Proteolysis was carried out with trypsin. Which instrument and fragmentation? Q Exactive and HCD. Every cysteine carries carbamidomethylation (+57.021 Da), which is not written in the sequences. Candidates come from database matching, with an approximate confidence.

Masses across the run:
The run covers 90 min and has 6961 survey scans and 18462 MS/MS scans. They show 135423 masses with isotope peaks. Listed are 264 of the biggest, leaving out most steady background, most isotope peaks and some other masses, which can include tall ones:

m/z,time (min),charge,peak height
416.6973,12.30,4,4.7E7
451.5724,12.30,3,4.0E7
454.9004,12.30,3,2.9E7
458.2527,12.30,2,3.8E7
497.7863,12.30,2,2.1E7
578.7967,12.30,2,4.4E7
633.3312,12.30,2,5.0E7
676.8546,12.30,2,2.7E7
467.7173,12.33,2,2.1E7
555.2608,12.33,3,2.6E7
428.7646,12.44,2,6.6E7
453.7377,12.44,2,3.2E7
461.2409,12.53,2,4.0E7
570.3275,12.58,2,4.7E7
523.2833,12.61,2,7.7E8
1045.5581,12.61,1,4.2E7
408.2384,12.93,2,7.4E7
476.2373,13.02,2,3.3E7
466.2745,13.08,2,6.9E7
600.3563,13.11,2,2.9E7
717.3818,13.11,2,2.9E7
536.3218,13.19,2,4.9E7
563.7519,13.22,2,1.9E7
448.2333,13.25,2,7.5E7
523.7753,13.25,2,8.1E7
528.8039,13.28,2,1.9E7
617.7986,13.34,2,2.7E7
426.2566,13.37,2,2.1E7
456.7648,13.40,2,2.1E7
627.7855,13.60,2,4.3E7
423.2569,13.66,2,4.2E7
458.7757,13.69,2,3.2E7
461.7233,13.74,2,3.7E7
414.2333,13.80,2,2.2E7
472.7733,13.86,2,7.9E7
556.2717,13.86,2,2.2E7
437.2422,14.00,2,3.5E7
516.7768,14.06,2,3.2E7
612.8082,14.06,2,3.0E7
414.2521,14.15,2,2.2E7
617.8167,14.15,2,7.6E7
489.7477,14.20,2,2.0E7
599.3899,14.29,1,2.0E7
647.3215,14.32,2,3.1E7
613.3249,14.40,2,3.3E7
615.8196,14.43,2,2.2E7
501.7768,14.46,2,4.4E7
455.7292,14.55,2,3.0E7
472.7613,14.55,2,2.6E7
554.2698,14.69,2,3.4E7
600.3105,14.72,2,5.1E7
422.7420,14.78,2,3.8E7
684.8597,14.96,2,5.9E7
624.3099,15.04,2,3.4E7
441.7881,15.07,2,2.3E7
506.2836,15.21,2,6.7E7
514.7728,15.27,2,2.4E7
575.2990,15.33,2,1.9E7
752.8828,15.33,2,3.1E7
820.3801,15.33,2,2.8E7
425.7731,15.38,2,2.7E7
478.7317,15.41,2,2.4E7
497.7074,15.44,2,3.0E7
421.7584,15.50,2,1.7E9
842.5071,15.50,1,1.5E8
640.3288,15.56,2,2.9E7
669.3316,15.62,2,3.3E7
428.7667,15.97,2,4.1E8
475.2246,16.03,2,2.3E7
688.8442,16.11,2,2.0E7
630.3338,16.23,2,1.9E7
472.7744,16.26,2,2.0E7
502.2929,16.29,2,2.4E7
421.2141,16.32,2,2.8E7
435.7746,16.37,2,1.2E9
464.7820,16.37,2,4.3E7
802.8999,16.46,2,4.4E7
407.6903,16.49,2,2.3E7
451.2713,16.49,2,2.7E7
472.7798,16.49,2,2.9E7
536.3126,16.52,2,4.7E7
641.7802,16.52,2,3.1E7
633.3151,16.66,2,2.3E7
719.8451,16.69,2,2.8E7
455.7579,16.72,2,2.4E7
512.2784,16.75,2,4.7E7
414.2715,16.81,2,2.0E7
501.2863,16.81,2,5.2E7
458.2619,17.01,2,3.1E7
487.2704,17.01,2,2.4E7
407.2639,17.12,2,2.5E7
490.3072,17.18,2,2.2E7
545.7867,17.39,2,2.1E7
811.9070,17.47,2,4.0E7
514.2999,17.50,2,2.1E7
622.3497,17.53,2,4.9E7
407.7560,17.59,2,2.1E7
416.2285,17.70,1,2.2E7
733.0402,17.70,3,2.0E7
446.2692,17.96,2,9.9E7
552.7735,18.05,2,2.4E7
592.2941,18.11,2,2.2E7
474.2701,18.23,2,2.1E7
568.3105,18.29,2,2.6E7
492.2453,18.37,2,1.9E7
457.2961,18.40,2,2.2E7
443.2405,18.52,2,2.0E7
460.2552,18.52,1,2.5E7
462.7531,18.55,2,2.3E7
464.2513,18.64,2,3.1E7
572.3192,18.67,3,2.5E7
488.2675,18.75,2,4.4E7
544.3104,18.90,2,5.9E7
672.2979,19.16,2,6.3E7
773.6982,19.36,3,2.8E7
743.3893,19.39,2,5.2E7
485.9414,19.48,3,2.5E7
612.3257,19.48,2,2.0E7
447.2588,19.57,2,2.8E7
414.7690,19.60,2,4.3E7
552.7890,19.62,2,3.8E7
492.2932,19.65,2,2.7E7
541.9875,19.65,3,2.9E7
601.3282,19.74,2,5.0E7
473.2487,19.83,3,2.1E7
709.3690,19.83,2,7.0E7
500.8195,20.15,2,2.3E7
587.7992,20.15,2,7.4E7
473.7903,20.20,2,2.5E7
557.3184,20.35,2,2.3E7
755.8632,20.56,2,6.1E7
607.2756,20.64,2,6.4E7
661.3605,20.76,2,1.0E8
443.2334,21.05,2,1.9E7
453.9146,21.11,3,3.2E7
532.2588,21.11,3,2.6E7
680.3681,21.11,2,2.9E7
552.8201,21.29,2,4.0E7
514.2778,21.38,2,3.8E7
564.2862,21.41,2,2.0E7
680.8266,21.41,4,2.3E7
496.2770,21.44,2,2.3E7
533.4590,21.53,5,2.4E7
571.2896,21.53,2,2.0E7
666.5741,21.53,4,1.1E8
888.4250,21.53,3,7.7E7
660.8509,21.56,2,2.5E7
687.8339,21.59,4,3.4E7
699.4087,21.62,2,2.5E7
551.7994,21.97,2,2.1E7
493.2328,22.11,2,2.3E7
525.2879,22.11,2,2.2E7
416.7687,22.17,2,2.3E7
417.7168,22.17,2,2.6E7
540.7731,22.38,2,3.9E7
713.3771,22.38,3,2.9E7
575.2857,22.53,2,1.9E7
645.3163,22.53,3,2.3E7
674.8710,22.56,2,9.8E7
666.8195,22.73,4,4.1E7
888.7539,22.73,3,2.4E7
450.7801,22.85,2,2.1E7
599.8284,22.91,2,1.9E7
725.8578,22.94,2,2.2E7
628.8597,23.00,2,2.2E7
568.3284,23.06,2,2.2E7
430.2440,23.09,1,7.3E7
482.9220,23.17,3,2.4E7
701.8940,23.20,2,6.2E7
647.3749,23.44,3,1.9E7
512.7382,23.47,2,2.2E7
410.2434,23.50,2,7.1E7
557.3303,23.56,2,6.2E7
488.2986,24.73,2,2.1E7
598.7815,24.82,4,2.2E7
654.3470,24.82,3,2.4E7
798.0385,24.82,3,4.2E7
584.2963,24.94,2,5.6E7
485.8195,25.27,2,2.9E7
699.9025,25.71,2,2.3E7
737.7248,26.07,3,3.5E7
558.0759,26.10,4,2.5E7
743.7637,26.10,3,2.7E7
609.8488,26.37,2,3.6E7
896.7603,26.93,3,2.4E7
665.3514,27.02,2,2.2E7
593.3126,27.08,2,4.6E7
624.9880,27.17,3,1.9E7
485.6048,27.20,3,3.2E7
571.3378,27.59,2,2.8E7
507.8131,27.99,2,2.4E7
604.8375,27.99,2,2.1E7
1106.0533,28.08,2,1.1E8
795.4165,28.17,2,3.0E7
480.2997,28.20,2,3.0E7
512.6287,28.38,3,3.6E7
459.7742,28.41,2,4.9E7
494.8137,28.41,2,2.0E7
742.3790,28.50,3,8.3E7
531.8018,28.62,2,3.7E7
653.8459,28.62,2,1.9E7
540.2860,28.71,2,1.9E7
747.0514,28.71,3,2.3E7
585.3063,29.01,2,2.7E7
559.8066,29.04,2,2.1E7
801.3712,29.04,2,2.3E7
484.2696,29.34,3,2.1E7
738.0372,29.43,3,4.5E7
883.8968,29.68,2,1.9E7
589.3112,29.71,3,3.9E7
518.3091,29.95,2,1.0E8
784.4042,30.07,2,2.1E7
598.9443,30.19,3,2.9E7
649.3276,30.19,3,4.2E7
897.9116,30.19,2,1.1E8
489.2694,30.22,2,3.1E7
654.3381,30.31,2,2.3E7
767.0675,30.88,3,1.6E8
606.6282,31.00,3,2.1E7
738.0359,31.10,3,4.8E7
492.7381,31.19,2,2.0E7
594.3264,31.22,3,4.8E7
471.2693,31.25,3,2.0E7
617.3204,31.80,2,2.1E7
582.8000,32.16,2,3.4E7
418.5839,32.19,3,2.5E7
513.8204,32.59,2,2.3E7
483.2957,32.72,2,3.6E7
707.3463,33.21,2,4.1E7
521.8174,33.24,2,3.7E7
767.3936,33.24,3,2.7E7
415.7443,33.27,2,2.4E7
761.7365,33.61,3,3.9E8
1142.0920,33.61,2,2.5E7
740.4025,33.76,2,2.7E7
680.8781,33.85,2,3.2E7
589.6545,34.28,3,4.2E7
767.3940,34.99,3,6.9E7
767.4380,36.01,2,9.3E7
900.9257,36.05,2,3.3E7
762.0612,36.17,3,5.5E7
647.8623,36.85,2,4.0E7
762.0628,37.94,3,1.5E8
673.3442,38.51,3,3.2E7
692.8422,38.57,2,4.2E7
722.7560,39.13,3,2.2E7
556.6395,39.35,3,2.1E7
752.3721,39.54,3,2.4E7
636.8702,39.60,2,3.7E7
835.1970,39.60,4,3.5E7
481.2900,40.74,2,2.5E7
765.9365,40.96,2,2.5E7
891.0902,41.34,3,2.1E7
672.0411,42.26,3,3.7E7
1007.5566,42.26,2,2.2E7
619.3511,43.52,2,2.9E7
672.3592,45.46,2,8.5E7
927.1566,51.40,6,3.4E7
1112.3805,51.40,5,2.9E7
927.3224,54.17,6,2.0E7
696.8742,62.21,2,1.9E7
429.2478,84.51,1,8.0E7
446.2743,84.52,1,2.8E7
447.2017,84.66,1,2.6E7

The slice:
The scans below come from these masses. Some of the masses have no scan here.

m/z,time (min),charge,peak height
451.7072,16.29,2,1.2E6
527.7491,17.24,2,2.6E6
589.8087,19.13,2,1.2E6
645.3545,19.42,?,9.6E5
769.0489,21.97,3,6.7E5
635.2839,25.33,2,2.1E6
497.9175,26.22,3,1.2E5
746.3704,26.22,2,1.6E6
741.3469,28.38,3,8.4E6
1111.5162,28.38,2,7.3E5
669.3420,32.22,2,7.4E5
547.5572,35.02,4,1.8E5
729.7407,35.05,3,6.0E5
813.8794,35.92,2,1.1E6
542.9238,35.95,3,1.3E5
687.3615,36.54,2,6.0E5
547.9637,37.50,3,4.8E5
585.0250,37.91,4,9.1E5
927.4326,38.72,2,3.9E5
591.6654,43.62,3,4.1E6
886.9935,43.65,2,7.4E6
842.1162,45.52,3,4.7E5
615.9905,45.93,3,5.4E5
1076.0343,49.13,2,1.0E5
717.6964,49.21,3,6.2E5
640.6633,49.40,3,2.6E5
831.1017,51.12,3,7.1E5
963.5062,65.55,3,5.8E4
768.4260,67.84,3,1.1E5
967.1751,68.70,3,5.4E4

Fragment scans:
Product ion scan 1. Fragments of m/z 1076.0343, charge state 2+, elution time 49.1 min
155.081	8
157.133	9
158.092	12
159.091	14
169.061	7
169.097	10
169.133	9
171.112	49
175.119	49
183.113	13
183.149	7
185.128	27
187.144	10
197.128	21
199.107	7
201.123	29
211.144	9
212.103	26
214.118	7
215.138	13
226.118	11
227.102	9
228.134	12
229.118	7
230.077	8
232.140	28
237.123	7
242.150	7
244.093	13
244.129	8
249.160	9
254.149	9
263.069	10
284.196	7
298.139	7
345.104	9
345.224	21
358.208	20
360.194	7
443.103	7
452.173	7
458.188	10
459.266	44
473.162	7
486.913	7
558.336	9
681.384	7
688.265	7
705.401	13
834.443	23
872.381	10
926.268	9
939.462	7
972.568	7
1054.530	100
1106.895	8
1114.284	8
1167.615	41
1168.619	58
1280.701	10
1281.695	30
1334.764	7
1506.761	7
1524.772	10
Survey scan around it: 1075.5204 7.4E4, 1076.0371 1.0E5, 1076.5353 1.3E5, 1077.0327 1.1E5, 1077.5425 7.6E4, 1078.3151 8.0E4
Fragment annotation:
| m/z | ion |
|---|---|
| 175.119 | y1 |
| 232.140 | y2 |
| 345.224 | y3 |
| 459.266 | y4 |
| 558.336 | y5 |
| 705.401 | y6 |
| 834.443 | y7 |
| 1054.530 | y9 |
| 1167.615 | y10 |
| 1280.701 | y11 |
| 171.112 | b2 |
| 284.196 | b3 |
| 158.092 | y1-NH3 |
| 1506.761 | y13-NH3 |
| 157.133 | internal AL-CO |
| 185.128 | internal AL |
| 201.123 | internal LD-CO |
| 214.118 | internal VN |
| 228.134 | internal NL |
| 229.118 | internal LD |
| 230.077 | internal DN |
| 242.150 | internal QI |
| 244.093 | internal DQ |
| 345.104 | internal DND |
| 458.188 | internal LDND |
| 473.162 | internal NDDQ |
| 1168.619 | y10 isotope |
Peptide: VALDNDDQIIGYEFVNLGR 90%

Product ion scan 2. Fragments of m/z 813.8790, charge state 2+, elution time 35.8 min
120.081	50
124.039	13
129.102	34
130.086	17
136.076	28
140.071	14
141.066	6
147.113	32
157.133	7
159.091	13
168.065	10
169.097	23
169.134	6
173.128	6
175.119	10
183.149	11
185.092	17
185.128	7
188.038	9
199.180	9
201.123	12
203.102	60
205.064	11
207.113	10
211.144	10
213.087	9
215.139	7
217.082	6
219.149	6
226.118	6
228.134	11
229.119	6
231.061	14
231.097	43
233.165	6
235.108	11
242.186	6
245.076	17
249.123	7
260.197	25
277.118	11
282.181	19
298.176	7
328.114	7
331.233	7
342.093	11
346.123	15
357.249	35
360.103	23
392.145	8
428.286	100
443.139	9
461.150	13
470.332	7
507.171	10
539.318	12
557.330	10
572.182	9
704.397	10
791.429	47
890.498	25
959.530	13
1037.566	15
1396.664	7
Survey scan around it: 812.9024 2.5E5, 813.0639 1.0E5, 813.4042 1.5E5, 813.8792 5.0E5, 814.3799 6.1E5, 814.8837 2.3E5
Fragment annotation:
| m/z | ion |
|---|---|
| 147.113 | y1 |
| 260.197 | y2 |
| 331.233 | y3 |
| 428.286 | y4 |
| 557.330 | y5 |
| 704.397 | y6 |
| 791.429 | y7 |
| 890.498 | y8 |
| 1037.566 | y9 |
| 1396.664 | y12 |
| 231.097 | b2 |
| 346.123 | b3 |
| 461.150 | b4 |
| 129.102 | y1-H2O |
| 130.086 | y1-NH3 |
| 242.186 | y2-H2O |
| 539.318 | y5-H2O |
| 213.087 | b2-H2O |
| 328.114 | b3-H2O |
| 443.139 | b4-H2O |
| 572.182 | b5-H2O |
| 203.102 | a2 |
| 157.133 | internal AL-CO |
| 169.097 | internal PA |
| 185.128 | internal AL |
| 207.113 | internal SF-CO |
| 217.082 | internal ED-CO |
| 231.061 | internal DD |
| 235.108 | internal SF |
| 245.076 | internal ED |
| 249.123 | internal EF-CO |
| 277.118 | internal EF |
| 282.181 | internal PAL |
| 342.093 | internal EDD-H2O |
| 360.103 | internal EDD |
| 392.145 | internal DEF |
| 507.171 | internal DDEF |
| 120.081 | immonium F |
Peptide: TEDDEFVSFEPALK 99%

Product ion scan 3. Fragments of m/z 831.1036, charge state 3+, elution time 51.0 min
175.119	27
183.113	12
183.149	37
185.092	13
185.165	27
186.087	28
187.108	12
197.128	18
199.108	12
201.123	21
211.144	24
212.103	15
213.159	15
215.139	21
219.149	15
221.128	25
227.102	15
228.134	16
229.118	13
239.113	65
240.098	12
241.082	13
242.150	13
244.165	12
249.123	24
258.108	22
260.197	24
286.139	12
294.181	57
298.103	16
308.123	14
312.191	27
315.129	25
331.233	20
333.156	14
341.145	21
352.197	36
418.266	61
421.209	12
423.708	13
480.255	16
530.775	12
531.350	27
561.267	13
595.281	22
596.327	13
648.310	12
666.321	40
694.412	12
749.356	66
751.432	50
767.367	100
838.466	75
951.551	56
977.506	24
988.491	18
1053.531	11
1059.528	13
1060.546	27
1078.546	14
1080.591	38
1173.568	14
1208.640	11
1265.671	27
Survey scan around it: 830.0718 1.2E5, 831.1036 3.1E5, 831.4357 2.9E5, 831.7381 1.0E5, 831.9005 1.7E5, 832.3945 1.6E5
Fragment annotation:
| m/z | ion |
|---|---|
| 260.197 | y2 |
| 331.233 | y3 |
| 418.266 | y4 |
| 531.350 | y5 |
| 694.412 | y6 |
| 751.432 | y7 |
| 838.466 | y8 |
| 951.551 | y9 |
| 1080.591 | y10 |
| 1208.640 | y11 |
| 1265.671 | y12 |
| 239.113 | b2 |
| 352.197 | b3 |
| 480.255 | b4 |
| 595.281 | b5 |
| 666.321 | b6 |
| 767.367 | b7 |
| 977.506 | b9 |
| 1078.546 | b10 |
| 201.123 | y4-NH3^2+ |
| 648.310 | b6-H2O |
| 749.356 | b7-H2O |
| 423.708 | b8-H2O^2+ |
| 1060.546 | b10-H2O |
| 530.775 | b10-H2O^2+ |
| 183.149 | internal PL-CO |
| 186.087 | internal GQ |
| 197.128 | internal LT-H2O |
| 199.108 | internal TP |
| 211.144 | internal PL |
| 215.139 | internal LT |
| 221.128 | internal TF-CO |
| 240.098 | internal QE-H2O |
| 242.150 | internal LQ |
| 249.123 | internal TF |
| 258.108 | internal QE |
| 294.181 | internal TPL-H2O |
| 308.123 | internal SGY |
| 312.191 | internal TPL |
| 315.129 | internal QDA |
| 333.156 | internal FGQ |
| 421.209 | internal LSGY |
Peptide: THLQDATPLTFGQELSGYISALK isolated at M+1 99%

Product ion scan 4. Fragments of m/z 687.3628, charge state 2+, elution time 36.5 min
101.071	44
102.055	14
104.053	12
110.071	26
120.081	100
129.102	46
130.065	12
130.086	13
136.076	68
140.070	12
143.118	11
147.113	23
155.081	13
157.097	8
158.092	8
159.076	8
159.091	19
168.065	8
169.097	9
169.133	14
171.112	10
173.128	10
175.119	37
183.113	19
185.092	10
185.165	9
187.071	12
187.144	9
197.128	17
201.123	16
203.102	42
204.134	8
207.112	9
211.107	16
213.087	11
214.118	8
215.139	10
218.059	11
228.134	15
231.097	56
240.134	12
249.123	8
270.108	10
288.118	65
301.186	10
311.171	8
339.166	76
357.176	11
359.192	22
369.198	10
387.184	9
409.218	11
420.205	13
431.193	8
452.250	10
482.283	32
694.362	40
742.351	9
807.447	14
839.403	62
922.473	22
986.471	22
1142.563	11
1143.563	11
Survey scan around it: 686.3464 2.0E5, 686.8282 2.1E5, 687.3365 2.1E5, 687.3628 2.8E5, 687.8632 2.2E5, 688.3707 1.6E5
Fragment annotation:
| m/z | ion |
|---|---|
| 175.119 | y1 |
| 369.198 | y3 |
| 482.283 | y4 |
| 694.362 | y6 |
| 807.447 | y7 |
| 922.473 | y8 |
| 452.250 | b4 |
| 158.092 | y1-NH3 |
| 207.112 | b2-H2O |
| 197.128 | a2 |
| 101.071 | immonium Q |
| 110.071 | immonium H |
Peptide: (pyro)-QIQVDLPDIGHR 80%

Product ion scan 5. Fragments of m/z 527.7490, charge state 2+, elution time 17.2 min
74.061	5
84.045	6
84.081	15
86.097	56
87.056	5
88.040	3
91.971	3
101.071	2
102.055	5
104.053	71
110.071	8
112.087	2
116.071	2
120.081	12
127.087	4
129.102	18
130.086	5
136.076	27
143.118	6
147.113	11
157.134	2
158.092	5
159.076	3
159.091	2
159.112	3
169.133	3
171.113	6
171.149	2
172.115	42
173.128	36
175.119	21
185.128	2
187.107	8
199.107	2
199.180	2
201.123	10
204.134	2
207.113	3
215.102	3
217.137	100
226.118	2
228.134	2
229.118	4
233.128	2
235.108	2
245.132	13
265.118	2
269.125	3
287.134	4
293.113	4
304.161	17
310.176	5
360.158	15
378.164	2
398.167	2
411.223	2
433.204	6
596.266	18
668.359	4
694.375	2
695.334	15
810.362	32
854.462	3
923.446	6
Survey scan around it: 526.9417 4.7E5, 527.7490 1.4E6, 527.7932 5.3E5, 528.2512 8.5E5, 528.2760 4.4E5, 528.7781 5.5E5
Fragment annotation:
| m/z | ion |
|---|---|
| 175.119 | y1 |
| 304.161 | y2 |
| 695.334 | y5 |
| 810.362 | y6 |
| 923.446 | y7 |
| 245.132 | b2 |
| 360.158 | b3 |
| 158.092 | y1-NH3 |
| 287.134 | y2-NH3 |
| 217.137 | a2 |
| 201.123 | internal ID-CO |
| 229.118 | internal ID |
| 265.118 | internal EY-CO |
| 293.113 | internal EY |
| 84.045 | immonium E-H2O |
| 86.097 | immonium L/I |
| 88.040 | immonium D |
| 102.055 | immonium E |
| 104.053 | immonium M |
| 112.087 | immonium R-NH3 |
| 136.076 | immonium Y |
Peptide: MIDEYVER 70%

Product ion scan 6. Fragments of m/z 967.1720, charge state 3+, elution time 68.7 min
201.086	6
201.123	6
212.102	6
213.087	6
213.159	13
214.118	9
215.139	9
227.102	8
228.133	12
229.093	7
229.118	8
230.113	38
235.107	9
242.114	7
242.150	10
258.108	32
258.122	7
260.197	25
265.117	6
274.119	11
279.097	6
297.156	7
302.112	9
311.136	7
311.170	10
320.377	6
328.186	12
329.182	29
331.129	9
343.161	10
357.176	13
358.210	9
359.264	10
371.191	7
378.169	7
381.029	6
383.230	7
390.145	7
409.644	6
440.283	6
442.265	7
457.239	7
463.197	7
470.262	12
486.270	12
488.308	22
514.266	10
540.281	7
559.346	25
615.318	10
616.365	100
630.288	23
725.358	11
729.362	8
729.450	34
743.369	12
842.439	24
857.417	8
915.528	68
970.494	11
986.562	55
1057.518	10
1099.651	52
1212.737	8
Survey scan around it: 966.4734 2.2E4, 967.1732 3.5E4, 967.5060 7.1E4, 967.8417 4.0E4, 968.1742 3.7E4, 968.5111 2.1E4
Fragment annotation: -
Peptide: not identified

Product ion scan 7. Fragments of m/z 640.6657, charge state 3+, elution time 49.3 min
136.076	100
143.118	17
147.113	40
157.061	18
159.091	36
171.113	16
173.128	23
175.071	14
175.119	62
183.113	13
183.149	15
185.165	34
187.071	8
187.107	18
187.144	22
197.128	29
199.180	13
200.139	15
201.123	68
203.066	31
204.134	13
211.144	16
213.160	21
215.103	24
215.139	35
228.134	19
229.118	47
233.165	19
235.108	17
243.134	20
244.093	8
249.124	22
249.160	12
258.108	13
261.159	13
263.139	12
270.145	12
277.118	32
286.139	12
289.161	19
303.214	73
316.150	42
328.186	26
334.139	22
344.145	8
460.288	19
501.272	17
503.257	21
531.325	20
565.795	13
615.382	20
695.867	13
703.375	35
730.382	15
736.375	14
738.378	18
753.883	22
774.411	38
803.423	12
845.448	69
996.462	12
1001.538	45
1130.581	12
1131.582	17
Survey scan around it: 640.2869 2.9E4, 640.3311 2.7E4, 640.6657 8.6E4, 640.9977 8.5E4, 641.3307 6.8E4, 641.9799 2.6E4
Fragment annotation:
| m/z | ion |
|---|---|
| 175.119 | y1 |
| 303.214 | y2 |
| 531.325 | y4 |
| 703.375 | y6 |
| 774.411 | y7 |
| 845.448 | y8 |
| 1001.538 | y10 |
| 501.272 | y10^2+ |
| 1130.581 | y11 |
| 565.795 | y11^2+ |
| 695.867 | y13^2+ |
| 203.066 | b2 |
| 316.150 | b3 |
| 175.071 | a2 |
| 228.134 | internal GVA |
| 244.093 | internal AGD |
| 286.139 | internal EGV |
| 328.186 | internal DIV |
| 334.139 | internal FEG |
| 344.145 | internal DLD |
| 1131.582 | y11 isotope |
Peptide: SDIVDLFEGVAAGDLDKR 99%

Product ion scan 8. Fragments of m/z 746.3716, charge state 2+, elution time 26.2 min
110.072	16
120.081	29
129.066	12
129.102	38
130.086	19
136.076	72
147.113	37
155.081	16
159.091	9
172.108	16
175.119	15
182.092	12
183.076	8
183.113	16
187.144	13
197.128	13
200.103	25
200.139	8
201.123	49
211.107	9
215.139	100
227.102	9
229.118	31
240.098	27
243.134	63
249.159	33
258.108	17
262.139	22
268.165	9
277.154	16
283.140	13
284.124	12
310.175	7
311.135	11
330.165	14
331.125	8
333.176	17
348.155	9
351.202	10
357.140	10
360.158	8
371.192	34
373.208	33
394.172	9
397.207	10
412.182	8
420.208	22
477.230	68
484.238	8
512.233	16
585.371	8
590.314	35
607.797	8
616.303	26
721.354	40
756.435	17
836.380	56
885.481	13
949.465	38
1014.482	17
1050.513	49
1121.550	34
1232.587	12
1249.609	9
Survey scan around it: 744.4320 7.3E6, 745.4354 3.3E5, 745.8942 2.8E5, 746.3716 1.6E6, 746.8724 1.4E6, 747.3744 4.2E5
Fragment annotation:
| m/z | ion |
|---|---|
| 147.113 | y1 |
| 262.139 | y2 |
| 333.176 | y3 |
| 420.208 | y4 |
| 477.230 | y5 |
| 590.314 | y6 |
| 721.354 | y7 |
| 836.380 | y8 |
| 949.465 | y9 |
| 1050.513 | y10 |
| 1121.550 | y11 |
| 1249.609 | y12 |
| 243.134 | b2 |
| 371.192 | b3 |
| 129.102 | y1-H2O |
| 130.086 | y1-NH3 |
| 1232.587 | y12-NH3 |
| 616.303 | y12-H2O^2+ |
| 215.139 | a2 |
| 172.108 | internal QA-CO |
| 200.103 | internal QA |
| 201.123 | internal LD-CO |
| 229.118 | internal LD |
| 240.098 | internal EQ-H2O |
| 258.108 | internal EQ |
| 330.165 | internal TLD |
| 331.125 | internal GSAD |
| 360.158 | internal LDM |
Peptide: LEQATLDMLGSADK 99%

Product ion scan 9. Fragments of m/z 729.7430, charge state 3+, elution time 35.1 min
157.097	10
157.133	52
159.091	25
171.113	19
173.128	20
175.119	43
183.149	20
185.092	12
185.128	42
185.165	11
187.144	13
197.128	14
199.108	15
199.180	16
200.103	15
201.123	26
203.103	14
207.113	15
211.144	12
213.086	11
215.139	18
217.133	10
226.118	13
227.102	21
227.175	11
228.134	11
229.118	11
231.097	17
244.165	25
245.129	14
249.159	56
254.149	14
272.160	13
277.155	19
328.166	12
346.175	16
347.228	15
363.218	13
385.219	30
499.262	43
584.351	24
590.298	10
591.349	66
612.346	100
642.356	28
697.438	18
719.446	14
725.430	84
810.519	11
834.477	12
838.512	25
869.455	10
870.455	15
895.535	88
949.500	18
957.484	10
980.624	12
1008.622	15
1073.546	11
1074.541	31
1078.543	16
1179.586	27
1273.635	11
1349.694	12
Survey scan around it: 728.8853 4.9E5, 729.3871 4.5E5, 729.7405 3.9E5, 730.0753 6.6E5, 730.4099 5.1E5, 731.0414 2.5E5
Fragment annotation:
| m/z | ion |
|---|---|
| 347.228 | y3 |
| 591.349 | y5 |
| 719.446 | y6 |
| 834.477 | y7 |
| 949.500 | y8 |
| 1078.543 | y9 |
| 1179.586 | y10 |
| 590.298 | y10^2+ |
| 1349.694 | y12 |
| 385.219 | b3 |
| 499.262 | b4 |
| 612.346 | b5 |
| 725.430 | b6 |
| 363.218 | b6^2+ |
| 838.512 | b7 |
| 895.535 | b8 |
| 1008.622 | b9 |
| 584.351 | a5 |
| 697.438 | a6 |
| 810.519 | a7 |
| 980.624 | a9 |
| 171.113 | internal LG |
| 173.128 | internal TV-CO |
| 187.144 | internal IT-CO |
| 197.128 | internal IT-H2O |
| 199.180 | internal IL-CO |
| 201.123 | internal TV |
| 203.103 | internal TE-CO |
| 213.086 | internal TE-H2O |
| 215.139 | internal IT |
| 217.133 | internal PF-CO |
| 227.175 | internal IL |
| 228.134 | internal NI |
| 229.118 | internal ID |
| 231.097 | internal TE |
| 245.129 | internal PF |
| 254.149 | internal GIT-H2O |
| 272.160 | internal GIT |
| 328.166 | internal PFT-H2O |
| 346.175 | internal PFT |
Peptide: RIDNILLGITEDDKPFTVK 99%

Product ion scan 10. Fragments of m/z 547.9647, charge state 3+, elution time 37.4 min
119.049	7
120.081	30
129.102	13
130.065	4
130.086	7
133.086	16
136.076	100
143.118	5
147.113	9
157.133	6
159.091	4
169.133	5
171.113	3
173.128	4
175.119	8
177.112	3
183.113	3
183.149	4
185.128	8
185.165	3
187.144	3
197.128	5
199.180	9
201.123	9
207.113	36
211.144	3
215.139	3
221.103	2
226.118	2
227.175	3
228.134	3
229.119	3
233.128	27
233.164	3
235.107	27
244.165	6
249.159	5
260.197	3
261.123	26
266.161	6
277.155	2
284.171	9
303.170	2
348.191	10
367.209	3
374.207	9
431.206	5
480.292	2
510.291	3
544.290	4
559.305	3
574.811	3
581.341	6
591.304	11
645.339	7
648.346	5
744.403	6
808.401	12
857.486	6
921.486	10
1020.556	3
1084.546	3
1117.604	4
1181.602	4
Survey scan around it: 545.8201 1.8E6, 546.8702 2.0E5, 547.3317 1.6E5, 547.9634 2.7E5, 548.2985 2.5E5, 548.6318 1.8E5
Fragment annotation:
| m/z | ion |
|---|---|
| 147.113 | y1 |
| 284.171 | y2 |
| 431.206 | y3 |
| 544.290 | y4 |
| 645.339 | y5 |
| 808.401 | y6 |
| 921.486 | y7 |
| 1084.546 | y8 |
| 1181.602 | y9 |
| 591.304 | y9^2+ |
| 235.107 | b2 |
| 348.191 | b3 |
| 129.102 | y1-H2O |
| 130.086 | y1-NH3 |
| 266.161 | y2-H2O |
| 367.209 | y3-CH4SO |
| 480.292 | y4-CH4SO |
| 581.341 | y5-CH4SO |
| 744.403 | y6-CH4SO |
| 857.486 | y7-CH4SO |
| 1020.556 | y8-CH4SO |
| 1117.604 | y9-CH4SO |
| 559.305 | y9-CH4SO^2+ |
| 207.113 | a2 |
| 157.133 | internal AL-CO |
| 183.149 | internal LP-CO |
| 185.128 | internal AL |
| 187.144 | internal TL-CO |
| 197.128 | internal TL-H2O |
| 199.180 | internal LL-CO |
| 211.144 | internal LP |
| 215.139 | internal TL |
| 227.175 | internal LL |
| 233.128 | internal PY-CO |
| 249.159 | internal YL-CO |
| 261.123 | internal PY |
| 277.155 | internal YL |
| 374.207 | internal LPY |
| 136.076 | immonium Y |
Peptide: YALLPYLYTLM(ox)HK 99%

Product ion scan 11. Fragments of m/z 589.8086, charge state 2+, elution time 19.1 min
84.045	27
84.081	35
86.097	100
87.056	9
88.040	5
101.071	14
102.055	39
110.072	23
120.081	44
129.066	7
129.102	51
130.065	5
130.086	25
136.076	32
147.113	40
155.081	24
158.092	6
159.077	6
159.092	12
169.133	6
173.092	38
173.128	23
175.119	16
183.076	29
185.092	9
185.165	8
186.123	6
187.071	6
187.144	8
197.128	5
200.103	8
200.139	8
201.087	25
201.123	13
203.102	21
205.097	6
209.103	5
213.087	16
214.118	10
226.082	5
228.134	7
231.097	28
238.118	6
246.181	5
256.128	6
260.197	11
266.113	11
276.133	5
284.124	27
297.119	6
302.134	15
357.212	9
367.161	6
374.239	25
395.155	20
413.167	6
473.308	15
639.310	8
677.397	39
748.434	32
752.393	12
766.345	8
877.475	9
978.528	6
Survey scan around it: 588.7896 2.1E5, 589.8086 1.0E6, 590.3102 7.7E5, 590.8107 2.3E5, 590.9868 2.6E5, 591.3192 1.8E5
Fragment annotation:
| m/z | ion |
|---|---|
| 147.113 | y1 |
| 260.197 | y2 |
| 374.239 | y3 |
| 473.308 | y4 |
| 677.397 | y6 |
| 748.434 | y7 |
| 877.475 | y8 |
| 978.528 | y9 |
| 201.087 | b2 |
| 302.134 | b3 |
| 129.102 | y1-H2O |
| 130.086 | y1-NH3 |
| 357.212 | y3-NH3 |
| 183.076 | b2-H2O |
| 284.124 | b3-H2O |
| 413.167 | b4-H2O |
| 102.055 | a1 |
| 173.092 | a2 |
| 101.071 | internal AG-CO |
| 129.066 | internal AG |
| 186.123 | internal VN-CO |
| 200.139 | internal NL-CO |
| 203.102 | internal TE-CO |
| 205.097 | internal GF |
| 213.087 | internal TE-H2O |
| 214.118 | internal VN |
| 228.134 | internal NL |
| 231.097 | internal TE |
| 276.133 | internal AGF |
| 84.045 | immonium E-H2O |
| 84.081 | immonium K-NH3 |
| 86.097 | immonium L/I |
| 87.056 | immonium N |
| 120.081 | immonium F |
Peptide: EATEAGFVNLK 99%

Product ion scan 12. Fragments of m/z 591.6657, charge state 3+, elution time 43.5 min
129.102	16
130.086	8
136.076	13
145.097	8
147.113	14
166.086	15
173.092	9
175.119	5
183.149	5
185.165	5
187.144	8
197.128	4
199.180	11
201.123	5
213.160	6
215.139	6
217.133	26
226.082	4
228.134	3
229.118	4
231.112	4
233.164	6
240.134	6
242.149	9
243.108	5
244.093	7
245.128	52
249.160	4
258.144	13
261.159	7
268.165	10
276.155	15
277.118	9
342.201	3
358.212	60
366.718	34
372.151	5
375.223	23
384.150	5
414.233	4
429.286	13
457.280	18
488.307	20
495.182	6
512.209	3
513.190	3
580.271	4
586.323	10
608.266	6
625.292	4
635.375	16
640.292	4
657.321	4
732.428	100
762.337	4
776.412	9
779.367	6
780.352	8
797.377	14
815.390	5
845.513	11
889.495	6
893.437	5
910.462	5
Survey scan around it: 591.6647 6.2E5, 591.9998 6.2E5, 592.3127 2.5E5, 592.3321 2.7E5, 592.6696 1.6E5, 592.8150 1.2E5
Fragment annotation:
| m/z | ion |
|---|---|
| 147.113 | y1 |
| 276.155 | y2 |
| 375.223 | y3 |
| 488.307 | y4 |
| 635.375 | y5 |
| 732.428 | y6 |
| 366.718 | y6^2+ |
| 845.513 | y7 |
| 173.092 | b2 |
| 414.233 | b4 |
| 657.321 | b6 |
| 815.390 | b8 |
| 129.102 | y1-H2O |
| 130.086 | y1-NH3 |
| 258.144 | y2-H2O |
| 268.165 | b3-H2O |
| 640.292 | b6-NH3 |
| 797.377 | b8-H2O |
| 910.462 | b9-H2O |
| 145.097 | a2 |
| 185.165 | internal LV-CO |
| 187.144 | internal TI-CO |
| 197.128 | internal TI-H2O |
| 201.123 | internal VE-CO |
| 213.160 | internal LV |
| 215.139 | internal TI |
| 217.133 | internal PF-CO |
| 226.082 | internal NE-H2O |
| 229.118 | internal VE |
| 233.164 | internal FL-CO |
| 242.149 | internal IQ |
| 243.108 | internal QN |
| 244.093 | internal NE |
| 245.128 | internal PF |
| 261.159 | internal FL |
| 342.201 | internal LVE |
| 358.212 | internal LPF |
| 372.151 | internal QNE |
| 457.280 | internal PFLV |
| 586.323 | internal PFLVE |
Peptide: ATIQNEGTLLPFLVEK 99%

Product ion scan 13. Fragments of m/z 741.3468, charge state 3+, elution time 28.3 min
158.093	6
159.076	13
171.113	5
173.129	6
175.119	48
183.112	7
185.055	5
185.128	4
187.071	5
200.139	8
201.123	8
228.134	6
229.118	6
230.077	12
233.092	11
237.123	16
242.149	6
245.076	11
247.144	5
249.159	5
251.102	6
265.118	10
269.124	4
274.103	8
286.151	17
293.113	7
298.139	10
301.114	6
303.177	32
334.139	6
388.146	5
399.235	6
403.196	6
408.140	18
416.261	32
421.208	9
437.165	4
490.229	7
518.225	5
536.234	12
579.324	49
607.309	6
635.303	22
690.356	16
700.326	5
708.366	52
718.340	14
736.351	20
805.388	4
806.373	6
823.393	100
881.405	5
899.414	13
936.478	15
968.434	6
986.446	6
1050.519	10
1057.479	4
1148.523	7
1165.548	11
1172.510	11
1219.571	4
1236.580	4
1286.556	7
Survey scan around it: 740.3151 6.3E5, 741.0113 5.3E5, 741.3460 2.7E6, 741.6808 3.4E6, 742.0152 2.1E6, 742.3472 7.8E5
Fragment annotation:
| m/z | ion |
|---|---|
| 175.119 | y1 |
| 303.177 | y2 |
| 416.261 | y3 |
| 579.324 | y4 |
| 708.366 | y5 |
| 823.393 | y6 |
| 936.478 | y7 |
| 1050.519 | y8 |
| 1165.548 | y9 |
| 1236.580 | y10 |
| 421.208 | b3 |
| 536.234 | b4 |
| 635.303 | b5 |
| 736.351 | b6 |
| 899.414 | b7 |
| 986.446 | b8 |
| 1057.479 | b9 |
| 1172.510 | b10 |
| 1286.556 | b11 |
| 700.326 | b12^2+ |
| 158.093 | y1-NH3 |
| 286.151 | y2-NH3 |
| 399.235 | y3-NH3 |
| 690.356 | y5-H2O |
| 805.388 | y6-H2O |
| 806.373 | y6-NH3 |
| 1148.523 | y9-NH3 |
| 403.196 | b3-H2O |
| 518.225 | b4-H2O |
| 718.340 | b6-H2O |
| 881.405 | b7-H2O |
| 968.434 | b8-H2O |
| 607.309 | a5 |
| 159.076 | internal SA |
| 173.129 | internal VT-CO |
| 183.112 | internal VT-H2O |
| 187.071 | internal AD |
| 200.139 | internal NL-CO |
| 201.123 | internal VT |
| 228.134 | internal NL |
| 229.118 | internal LD |
| 230.077 | internal DN |
| 233.092 | internal YS-H2O |
| 237.123 | internal TY-CO |
| 242.149 | internal LQ |
| 245.076 | internal ED |
| 251.102 | internal YS |
| 265.118 | internal TY |
| 274.103 | internal SAD |
| 293.113 | internal YE |
| 301.114 | internal ADN |
| 388.146 | internal SADN |
| 408.140 | internal YED |
| 437.165 | internal YSAD |
Peptide: KYEDVTYSADNLDEYLQR 99%

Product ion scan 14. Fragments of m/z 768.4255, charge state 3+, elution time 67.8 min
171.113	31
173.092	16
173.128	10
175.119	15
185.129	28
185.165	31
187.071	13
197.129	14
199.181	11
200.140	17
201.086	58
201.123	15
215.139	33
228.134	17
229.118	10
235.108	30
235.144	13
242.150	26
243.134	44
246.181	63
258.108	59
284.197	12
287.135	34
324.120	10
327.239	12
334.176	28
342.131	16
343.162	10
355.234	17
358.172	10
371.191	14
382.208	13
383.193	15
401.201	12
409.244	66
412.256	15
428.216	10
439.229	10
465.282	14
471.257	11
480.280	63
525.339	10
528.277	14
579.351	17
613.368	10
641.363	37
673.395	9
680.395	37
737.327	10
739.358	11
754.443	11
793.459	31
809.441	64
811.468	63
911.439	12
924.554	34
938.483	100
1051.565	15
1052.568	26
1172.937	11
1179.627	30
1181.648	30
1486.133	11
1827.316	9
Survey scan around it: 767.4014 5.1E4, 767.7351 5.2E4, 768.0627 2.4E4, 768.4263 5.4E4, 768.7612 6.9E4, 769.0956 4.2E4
Fragment annotation:
| m/z | ion |
|---|---|
| 246.181 | y2 |
| 409.244 | y3 |
| 480.280 | y4 |
| 579.351 | y5 |
| 680.395 | y6 |
| 809.441 | y7 |
| 938.483 | y8 |
| 1051.565 | y9 |
| 1179.627 | y11 |
| 171.113 | b2 |
| 284.197 | b3 |
| 355.234 | b4 |
| 641.363 | b7 |
| 754.443 | b8 |
| 811.468 | b9 |
| 924.554 | b10 |
| 1181.648 | b13 |
| 793.459 | b9-H2O |
| 327.239 | a4 |
| 613.368 | a7 |
| 173.092 | internal AE-CO |
| 173.128 | internal TV-CO |
| 185.129 | internal IA |
| 187.071 | internal EG |
| 201.086 | internal AE |
| 201.123 | internal TV |
| 215.139 | internal LE-CO |
| 235.108 | internal AY |
| 242.150 | internal GIA |
| 243.134 | internal LE |
| 258.108 | internal AEG |
| 287.135 | internal ASQ |
| 334.176 | internal VAY |
| 358.172 | internal ASQA |
| 371.191 | internal GIAE |
| 401.201 | internal ETVA |
Peptide: IGIASQALGIAEGALEETVAYVK 99%

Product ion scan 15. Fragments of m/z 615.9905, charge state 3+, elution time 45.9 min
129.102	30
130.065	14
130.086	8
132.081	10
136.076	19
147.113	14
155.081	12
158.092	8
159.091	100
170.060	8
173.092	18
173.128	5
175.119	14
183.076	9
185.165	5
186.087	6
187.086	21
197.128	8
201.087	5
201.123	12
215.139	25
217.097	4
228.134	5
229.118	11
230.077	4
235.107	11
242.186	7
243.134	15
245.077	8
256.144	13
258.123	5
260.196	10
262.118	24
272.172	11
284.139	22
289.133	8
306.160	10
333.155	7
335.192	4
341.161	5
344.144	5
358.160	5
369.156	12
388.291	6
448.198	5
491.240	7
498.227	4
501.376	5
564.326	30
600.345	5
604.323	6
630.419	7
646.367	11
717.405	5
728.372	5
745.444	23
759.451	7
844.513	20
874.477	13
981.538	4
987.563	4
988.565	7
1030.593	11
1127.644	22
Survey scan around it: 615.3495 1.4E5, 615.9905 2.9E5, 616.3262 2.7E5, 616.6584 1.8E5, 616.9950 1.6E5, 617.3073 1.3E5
Fragment annotation:
| m/z | ion |
|---|---|
| 147.113 | y1 |
| 260.196 | y2 |
| 388.291 | y3 |
| 501.376 | y4 |
| 630.419 | y5 |
| 745.444 | y6 |
| 844.513 | y7 |
| 1030.593 | y8 |
| 1127.644 | y9 |
| 564.326 | y9^2+ |
| 201.087 | b2 |
| 129.102 | y1-H2O |
| 130.086 | y1-NH3 |
| 242.186 | y2-H2O |
| 183.076 | b2-H2O |
| 369.156 | b3-H2O |
| 173.092 | a2 |
| 333.155 | internal FNA |
| 344.144 | internal VDE |
| 358.160 | internal DEL |
| 448.198 | internal WFN |
| 159.091 | immonium W |
Peptide: EAWFNAPWVDELKLK 99%

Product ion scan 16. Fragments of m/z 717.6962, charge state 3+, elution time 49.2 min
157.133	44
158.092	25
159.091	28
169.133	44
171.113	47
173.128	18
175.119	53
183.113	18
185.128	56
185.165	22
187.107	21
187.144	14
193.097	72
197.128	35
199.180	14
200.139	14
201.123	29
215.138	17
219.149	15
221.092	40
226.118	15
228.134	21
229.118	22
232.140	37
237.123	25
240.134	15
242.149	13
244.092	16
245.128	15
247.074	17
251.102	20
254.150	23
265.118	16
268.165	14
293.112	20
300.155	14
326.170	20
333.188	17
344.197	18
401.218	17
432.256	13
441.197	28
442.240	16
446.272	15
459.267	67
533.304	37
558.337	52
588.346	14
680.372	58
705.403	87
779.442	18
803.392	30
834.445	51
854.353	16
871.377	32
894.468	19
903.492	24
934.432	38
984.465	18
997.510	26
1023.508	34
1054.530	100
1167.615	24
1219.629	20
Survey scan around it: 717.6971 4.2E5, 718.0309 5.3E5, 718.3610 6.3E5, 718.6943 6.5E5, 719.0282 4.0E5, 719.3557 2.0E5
The same neutral mass as scan 1, in a different charge state and at about the same time. Recurring here: that scan's y1, y2, y4, y5, y6, y7, y9 and y10.
Fragment annotation:
| m/z | ion |
|---|---|
| 175.119 | y1 |
| 232.140 | y2 |
| 459.267 | y4 |
| 558.337 | y5 |
| 705.403 | y6 |
| 834.445 | y7 |
| 997.510 | y8 |
| 1054.530 | y9 |
| 1167.615 | y10 |
| 171.113 | b2 |
| 871.377 | b8 |
| 984.465 | b9 |
| 158.092 | y1-NH3 |
| 442.240 | y4-NH3 |
| 854.353 | b8-NH3 |
| 300.155 | internal ALD |
Peptide: VALDNDDQIIGYEFVNLGR 99%

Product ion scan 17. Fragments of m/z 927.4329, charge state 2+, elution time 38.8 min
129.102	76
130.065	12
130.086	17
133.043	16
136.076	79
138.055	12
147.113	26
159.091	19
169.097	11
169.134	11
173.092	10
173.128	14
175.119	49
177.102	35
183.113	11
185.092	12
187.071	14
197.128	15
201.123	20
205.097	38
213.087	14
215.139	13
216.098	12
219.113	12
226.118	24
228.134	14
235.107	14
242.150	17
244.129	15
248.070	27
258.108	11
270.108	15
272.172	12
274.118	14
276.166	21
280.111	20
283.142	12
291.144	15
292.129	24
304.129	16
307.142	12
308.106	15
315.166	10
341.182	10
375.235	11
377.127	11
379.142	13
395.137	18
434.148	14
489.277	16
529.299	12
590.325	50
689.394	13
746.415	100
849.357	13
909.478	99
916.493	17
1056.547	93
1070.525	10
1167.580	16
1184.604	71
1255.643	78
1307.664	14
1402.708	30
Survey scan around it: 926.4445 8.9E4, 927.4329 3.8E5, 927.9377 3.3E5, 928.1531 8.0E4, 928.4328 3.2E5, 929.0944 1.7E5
Fragment annotation:
| m/z | ion |
|---|---|
| 175.119 | y1 |
| 276.166 | y2 |
| 375.235 | y3 |
| 489.277 | y4 |
| 590.325 | y5 |
| 689.394 | y6 |
| 746.415 | y7 |
| 909.478 | y8 |
| 1056.547 | y9 |
| 1184.604 | y10 |
| 1255.643 | y11 |
| 1402.708 | y12 |
| 205.097 | b2 |
| 292.129 | b3 |
| 1167.580 | y10-NH3 |
| 274.118 | b3-H2O |
| 434.148 | b4-H2O |
| 177.102 | a2 |
| 173.128 | internal VT-CO |
| 183.113 | internal VT-H2O |
| 201.123 | internal VT |
| 216.098 | internal TN |
| 219.113 | internal FA |
| 235.107 | internal FS |
| 248.070 | internal SC |
| 280.111 | internal CF-CO |
| 308.106 | internal CF |
| 315.166 | internal VTN |
| 377.127 | internal FSC-H2O |
| 379.142 | internal CFA |
| 395.137 | internal FSC |
| 133.043 | immonium C(cam) |
| 136.076 | immonium Y |
Peptide: GFSCFAQFYGVTNVTR 99%

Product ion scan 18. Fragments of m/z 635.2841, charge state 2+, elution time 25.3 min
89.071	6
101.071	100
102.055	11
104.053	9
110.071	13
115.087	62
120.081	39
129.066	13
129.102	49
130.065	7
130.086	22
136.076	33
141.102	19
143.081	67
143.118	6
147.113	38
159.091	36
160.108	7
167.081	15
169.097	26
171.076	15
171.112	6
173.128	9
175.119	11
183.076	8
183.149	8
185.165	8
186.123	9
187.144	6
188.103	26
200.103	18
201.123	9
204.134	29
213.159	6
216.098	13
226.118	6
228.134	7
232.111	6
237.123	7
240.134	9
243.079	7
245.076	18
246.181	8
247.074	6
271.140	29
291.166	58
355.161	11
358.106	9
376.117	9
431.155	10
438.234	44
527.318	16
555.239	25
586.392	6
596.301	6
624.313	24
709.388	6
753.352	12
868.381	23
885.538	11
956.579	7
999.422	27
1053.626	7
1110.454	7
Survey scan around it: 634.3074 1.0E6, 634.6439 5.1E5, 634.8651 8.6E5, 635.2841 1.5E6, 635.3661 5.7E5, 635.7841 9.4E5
Fragment annotation:
| m/z | ion |
|---|---|
| 147.113 | y1 |
| 204.134 | y2 |
| 291.166 | y3 |
| 438.234 | y4 |
| 624.313 | y5 |
| 753.352 | y6 |
| 868.381 | y7 |
| 999.422 | y8 |
| 143.081 | b2 |
| 271.140 | b3 |
| 129.102 | y1-H2O |
| 130.086 | y1-NH3 |
| 186.123 | y2-H2O |
| 1110.454 | y9-NH3 |
| 555.239 | y9-H2O^2+ |
| 115.087 | a2 |
| 200.103 | internal AQ |
| 245.076 | internal DE |
| 247.074 | internal MD |
| 358.106 | internal MDE-H2O |
| 376.117 | internal MDE |
| 431.155 | internal DEW |
| 101.071 | immonium Q |
| 102.055 | immonium E |
| 104.053 | immonium M |
| 120.081 | immonium F |
| 159.091 | immonium W |
Peptide: AAQMDEWFSGK 99%

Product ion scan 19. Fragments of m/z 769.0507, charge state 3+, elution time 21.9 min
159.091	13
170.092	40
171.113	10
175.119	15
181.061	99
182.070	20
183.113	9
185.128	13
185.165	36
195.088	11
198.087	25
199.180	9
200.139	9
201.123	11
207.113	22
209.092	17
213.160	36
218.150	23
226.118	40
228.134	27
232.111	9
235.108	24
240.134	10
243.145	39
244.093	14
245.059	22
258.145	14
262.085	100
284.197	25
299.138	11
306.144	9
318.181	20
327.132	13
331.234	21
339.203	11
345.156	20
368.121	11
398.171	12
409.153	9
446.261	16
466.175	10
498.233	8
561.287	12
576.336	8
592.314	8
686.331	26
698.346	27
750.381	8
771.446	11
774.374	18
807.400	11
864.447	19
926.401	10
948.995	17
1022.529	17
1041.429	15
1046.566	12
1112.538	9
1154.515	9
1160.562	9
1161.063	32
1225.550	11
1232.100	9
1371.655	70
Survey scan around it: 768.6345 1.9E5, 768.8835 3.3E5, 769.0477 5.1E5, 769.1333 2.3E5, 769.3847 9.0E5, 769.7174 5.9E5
Fragment annotation:
| m/z | ion |
|---|---|
| 218.150 | y2 |
| 331.234 | y3 |
| 446.261 | y4 |
| 561.287 | y5 |
| 698.346 | y6 |
| 1371.655 | y12 |
| 686.331 | y12^2+ |
| 750.381 | y13^2+ |
| 807.400 | y14^2+ |
| 948.995 | y17^2+ |
| 1022.529 | y18^2+ |
| 262.085 | b2 |
| 409.153 | b3 |
| 466.175 | b4 |
| 200.139 | y2-H2O |
| 201.123 | y2-NH3 |
| 198.087 | b2-CH4SO |
| 245.059 | b2-NH3 |
| 345.156 | b3-CH4SO |
| 284.197 | internal GLL |
| 318.181 | internal FGL |
| 368.121 | internal HDD |
Peptide: NM(ox)FGLLNKPGYENLHDDLAK 99%

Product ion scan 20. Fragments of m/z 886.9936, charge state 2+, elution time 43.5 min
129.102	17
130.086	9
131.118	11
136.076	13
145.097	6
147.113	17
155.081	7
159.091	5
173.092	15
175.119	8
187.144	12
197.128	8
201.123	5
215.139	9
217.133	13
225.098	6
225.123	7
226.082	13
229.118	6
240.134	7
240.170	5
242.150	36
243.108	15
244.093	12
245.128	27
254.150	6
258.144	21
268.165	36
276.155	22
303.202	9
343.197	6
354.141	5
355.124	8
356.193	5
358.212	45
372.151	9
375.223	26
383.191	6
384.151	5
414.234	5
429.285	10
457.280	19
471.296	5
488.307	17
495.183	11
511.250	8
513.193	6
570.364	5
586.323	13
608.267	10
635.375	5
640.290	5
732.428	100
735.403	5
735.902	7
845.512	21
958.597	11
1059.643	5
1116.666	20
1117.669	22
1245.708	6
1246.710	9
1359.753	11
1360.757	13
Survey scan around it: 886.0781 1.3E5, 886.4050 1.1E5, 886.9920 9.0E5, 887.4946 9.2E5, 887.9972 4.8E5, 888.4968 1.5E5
The same neutral mass as scan 12, in a different charge state and at about the same time. Shared peaks include that scan's b4, y1, y2, y3, y4, y5, y6 and y7.
Fragment annotation:
| m/z | ion |
|---|---|
| 147.113 | y1 |
| 276.155 | y2 |
| 375.223 | y3 |
| 488.307 | y4 |
| 635.375 | y5 |
| 732.428 | y6 |
| 845.512 | y7 |
| 958.597 | y8 |
| 1059.643 | y9 |
| 1116.666 | y10 |
| 1245.708 | y11 |
| 1359.753 | y12 |
| 173.092 | b2 |
| 414.234 | b4 |
| 129.102 | y1-H2O |
| 130.086 | y1-NH3 |
| 258.144 | y2-H2O |
| 735.403 | y13-H2O^2+ |
| 735.902 | y13-NH3^2+ |
| 155.081 | b2-H2O |
| 268.165 | b3-H2O |
| 511.250 | b5-NH3 |
| 640.290 | b6-NH3 |
| 145.097 | a2 |
| 187.144 | internal TI-CO |
| 197.128 | internal TI-H2O |
| 201.123 | internal VE-CO |
| 215.139 | internal TI |
| 217.133 | internal PF-CO |
| 226.082 | internal NE-H2O |
| 229.118 | internal VE |
| 242.150 | internal IQ |
| 243.108 | internal QN |
| 244.093 | internal NE |
| 245.128 | internal PF |
| 343.197 | internal TIQ |
| 354.141 | internal QNE-H2O |
| 356.193 | internal IQN |
| 358.212 | internal LPF |
| 372.151 | internal QNE |
| 457.280 | internal PFLV |
| 471.296 | internal LLPF |
| 586.323 | internal PFLVE |
| 1117.669 | y10 isotope |
| 1246.710 | y11 isotope |
| 1360.757 | y12 isotope |
Peptide: ATIQNEGTLLPFLVEK 99%

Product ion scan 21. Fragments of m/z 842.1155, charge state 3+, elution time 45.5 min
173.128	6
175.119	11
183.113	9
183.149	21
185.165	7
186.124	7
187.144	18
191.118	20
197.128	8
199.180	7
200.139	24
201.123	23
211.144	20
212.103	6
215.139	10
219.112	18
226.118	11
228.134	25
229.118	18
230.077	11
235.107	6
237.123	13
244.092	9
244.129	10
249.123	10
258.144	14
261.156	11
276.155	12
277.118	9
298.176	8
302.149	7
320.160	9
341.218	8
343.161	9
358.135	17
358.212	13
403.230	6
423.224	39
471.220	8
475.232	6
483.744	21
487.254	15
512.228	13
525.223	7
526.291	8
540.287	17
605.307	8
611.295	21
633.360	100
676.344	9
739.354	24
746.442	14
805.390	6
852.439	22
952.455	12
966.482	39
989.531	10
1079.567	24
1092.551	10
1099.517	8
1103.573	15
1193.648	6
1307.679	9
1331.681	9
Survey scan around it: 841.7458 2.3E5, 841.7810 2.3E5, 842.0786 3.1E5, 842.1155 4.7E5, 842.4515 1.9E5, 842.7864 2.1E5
Fragment annotation:
| m/z | ion |
|---|---|
| 276.155 | y2 |
| 423.224 | y3 |
| 633.360 | y5 |
| 746.442 | y6 |
| 989.531 | y8 |
| 1103.573 | y9 |
| 1331.681 | y11 |
| 215.139 | b2 |
| 512.228 | b4 |
| 611.295 | b5 |
| 739.354 | b6 |
| 852.439 | b7 |
| 966.482 | b8 |
| 483.744 | b8^2+ |
| 1079.567 | b9 |
| 540.287 | b9^2+ |
| 1307.679 | b11 |
| 258.144 | y2-H2O |
| 197.128 | b2-H2O |
| 475.232 | b8-NH3^2+ |
| 187.144 | a2 |
| 183.149 | internal IP-CO |
| 200.139 | internal VQ-CO |
| 201.123 | internal ID-CO |
| 211.144 | internal IP |
| 228.134 | internal VQ |
| 229.118 | internal ID |
| 230.077 | internal ND |
| 244.092 | internal DQ |
| 249.123 | internal FE-CO |
| 277.118 | internal FE |
| 341.218 | internal VQI |
| 343.161 | internal DIN |
| 358.135 | internal NDQ |
| 358.212 | internal PIF |
| 471.220 | internal INDQ |
| 487.254 | internal PIFE |
| 525.223 | internal CHVQ |
Peptide: TLCHVQINIIDINDQIPIFEK isolated at M+1 99%

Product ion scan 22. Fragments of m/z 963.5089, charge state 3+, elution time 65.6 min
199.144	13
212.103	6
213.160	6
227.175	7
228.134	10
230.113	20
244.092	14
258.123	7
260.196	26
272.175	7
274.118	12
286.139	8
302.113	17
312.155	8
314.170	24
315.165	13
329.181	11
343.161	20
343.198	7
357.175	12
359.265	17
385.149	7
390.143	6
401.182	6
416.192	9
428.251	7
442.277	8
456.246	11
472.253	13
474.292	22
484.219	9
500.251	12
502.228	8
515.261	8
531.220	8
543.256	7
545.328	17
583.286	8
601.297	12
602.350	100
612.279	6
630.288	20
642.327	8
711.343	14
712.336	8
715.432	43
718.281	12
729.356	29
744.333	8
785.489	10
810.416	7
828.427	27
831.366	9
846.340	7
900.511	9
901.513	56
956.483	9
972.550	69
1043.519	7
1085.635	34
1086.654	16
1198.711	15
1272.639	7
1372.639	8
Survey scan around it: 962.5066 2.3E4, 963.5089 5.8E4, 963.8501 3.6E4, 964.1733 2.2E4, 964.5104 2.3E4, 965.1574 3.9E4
Fragment annotation:
| m/z | ion |
|---|---|
| 260.196 | y2 |
| 359.265 | y3 |
| 199.144 | b2 |
| 314.170 | b3 |
| 500.251 | b4 |
| 601.297 | b5 |
| 729.356 | b6 |
| 828.427 | b7 |
| 956.483 | b8 |
| 1043.519 | b9 |
| 583.286 | b5-H2O |
| 711.343 | b6-H2O |
| 712.336 | b6-NH3 |
| 810.416 | b7-H2O |
| 472.253 | a4 |
| 315.165 | internal VQS |
| 329.181 | internal TQV |
| 343.198 | internal TQI |
| 357.175 | internal GAEV |
| 390.143 | internal CTQ |
| 401.182 | internal VDW |
| 416.192 | internal WTQ |
| 502.228 | internal VDWT |
| 515.261 | internal WTQV |
| 531.220 | internal DWTQ |
Peptide: VVDWTQVQSGPSCTQILAWLGAEVIK isolated at M+3 85%

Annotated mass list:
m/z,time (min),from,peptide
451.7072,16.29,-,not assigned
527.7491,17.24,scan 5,MIDEYVER (uncertain)
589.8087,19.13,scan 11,EATEAGFVNLK
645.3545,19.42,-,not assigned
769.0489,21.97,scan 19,NM(ox)FGLLNKPGYENLHDDLAK
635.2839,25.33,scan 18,AAQMDEWFSGK
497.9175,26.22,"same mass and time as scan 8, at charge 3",LEQATLDMLGSADK
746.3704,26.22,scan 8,LEQATLDMLGSADK
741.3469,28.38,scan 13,KYEDVTYSADNLDEYLQR
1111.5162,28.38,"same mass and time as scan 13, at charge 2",KYEDVTYSADNLDEYLQR
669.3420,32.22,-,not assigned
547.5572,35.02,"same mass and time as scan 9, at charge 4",RIDNILLGITEDDKPFTVK
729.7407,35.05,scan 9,RIDNILLGITEDDKPFTVK
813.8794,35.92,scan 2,TEDDEFVSFEPALK
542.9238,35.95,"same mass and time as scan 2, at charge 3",TEDDEFVSFEPALK
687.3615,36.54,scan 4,(pyro)-QIQVDLPDIGHR (uncertain)
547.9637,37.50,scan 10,YALLPYLYTLM(ox)HK
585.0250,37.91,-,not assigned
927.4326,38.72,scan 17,GFSCFAQFYGVTNVTR
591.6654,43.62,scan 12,ATIQNEGTLLPFLVEK
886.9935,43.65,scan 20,ATIQNEGTLLPFLVEK
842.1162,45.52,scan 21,TLCHVQINIIDINDQIPIFEK isolated at M+1
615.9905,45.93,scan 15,EAWFNAPWVDELKLK
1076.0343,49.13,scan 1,VALDNDDQIIGYEFVNLGR
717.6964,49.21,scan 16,VALDNDDQIIGYEFVNLGR
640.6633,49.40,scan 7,SDIVDLFEGVAAGDLDKR
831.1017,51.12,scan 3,THLQDATPLTFGQELSGYISALK isolated at M+1
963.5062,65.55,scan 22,VVDWTQVQSGPSCTQILAWLGAEVIK isolated at M+3
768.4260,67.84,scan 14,IGIASQALGIAEGALEETVAYVK
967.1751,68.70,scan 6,not assigned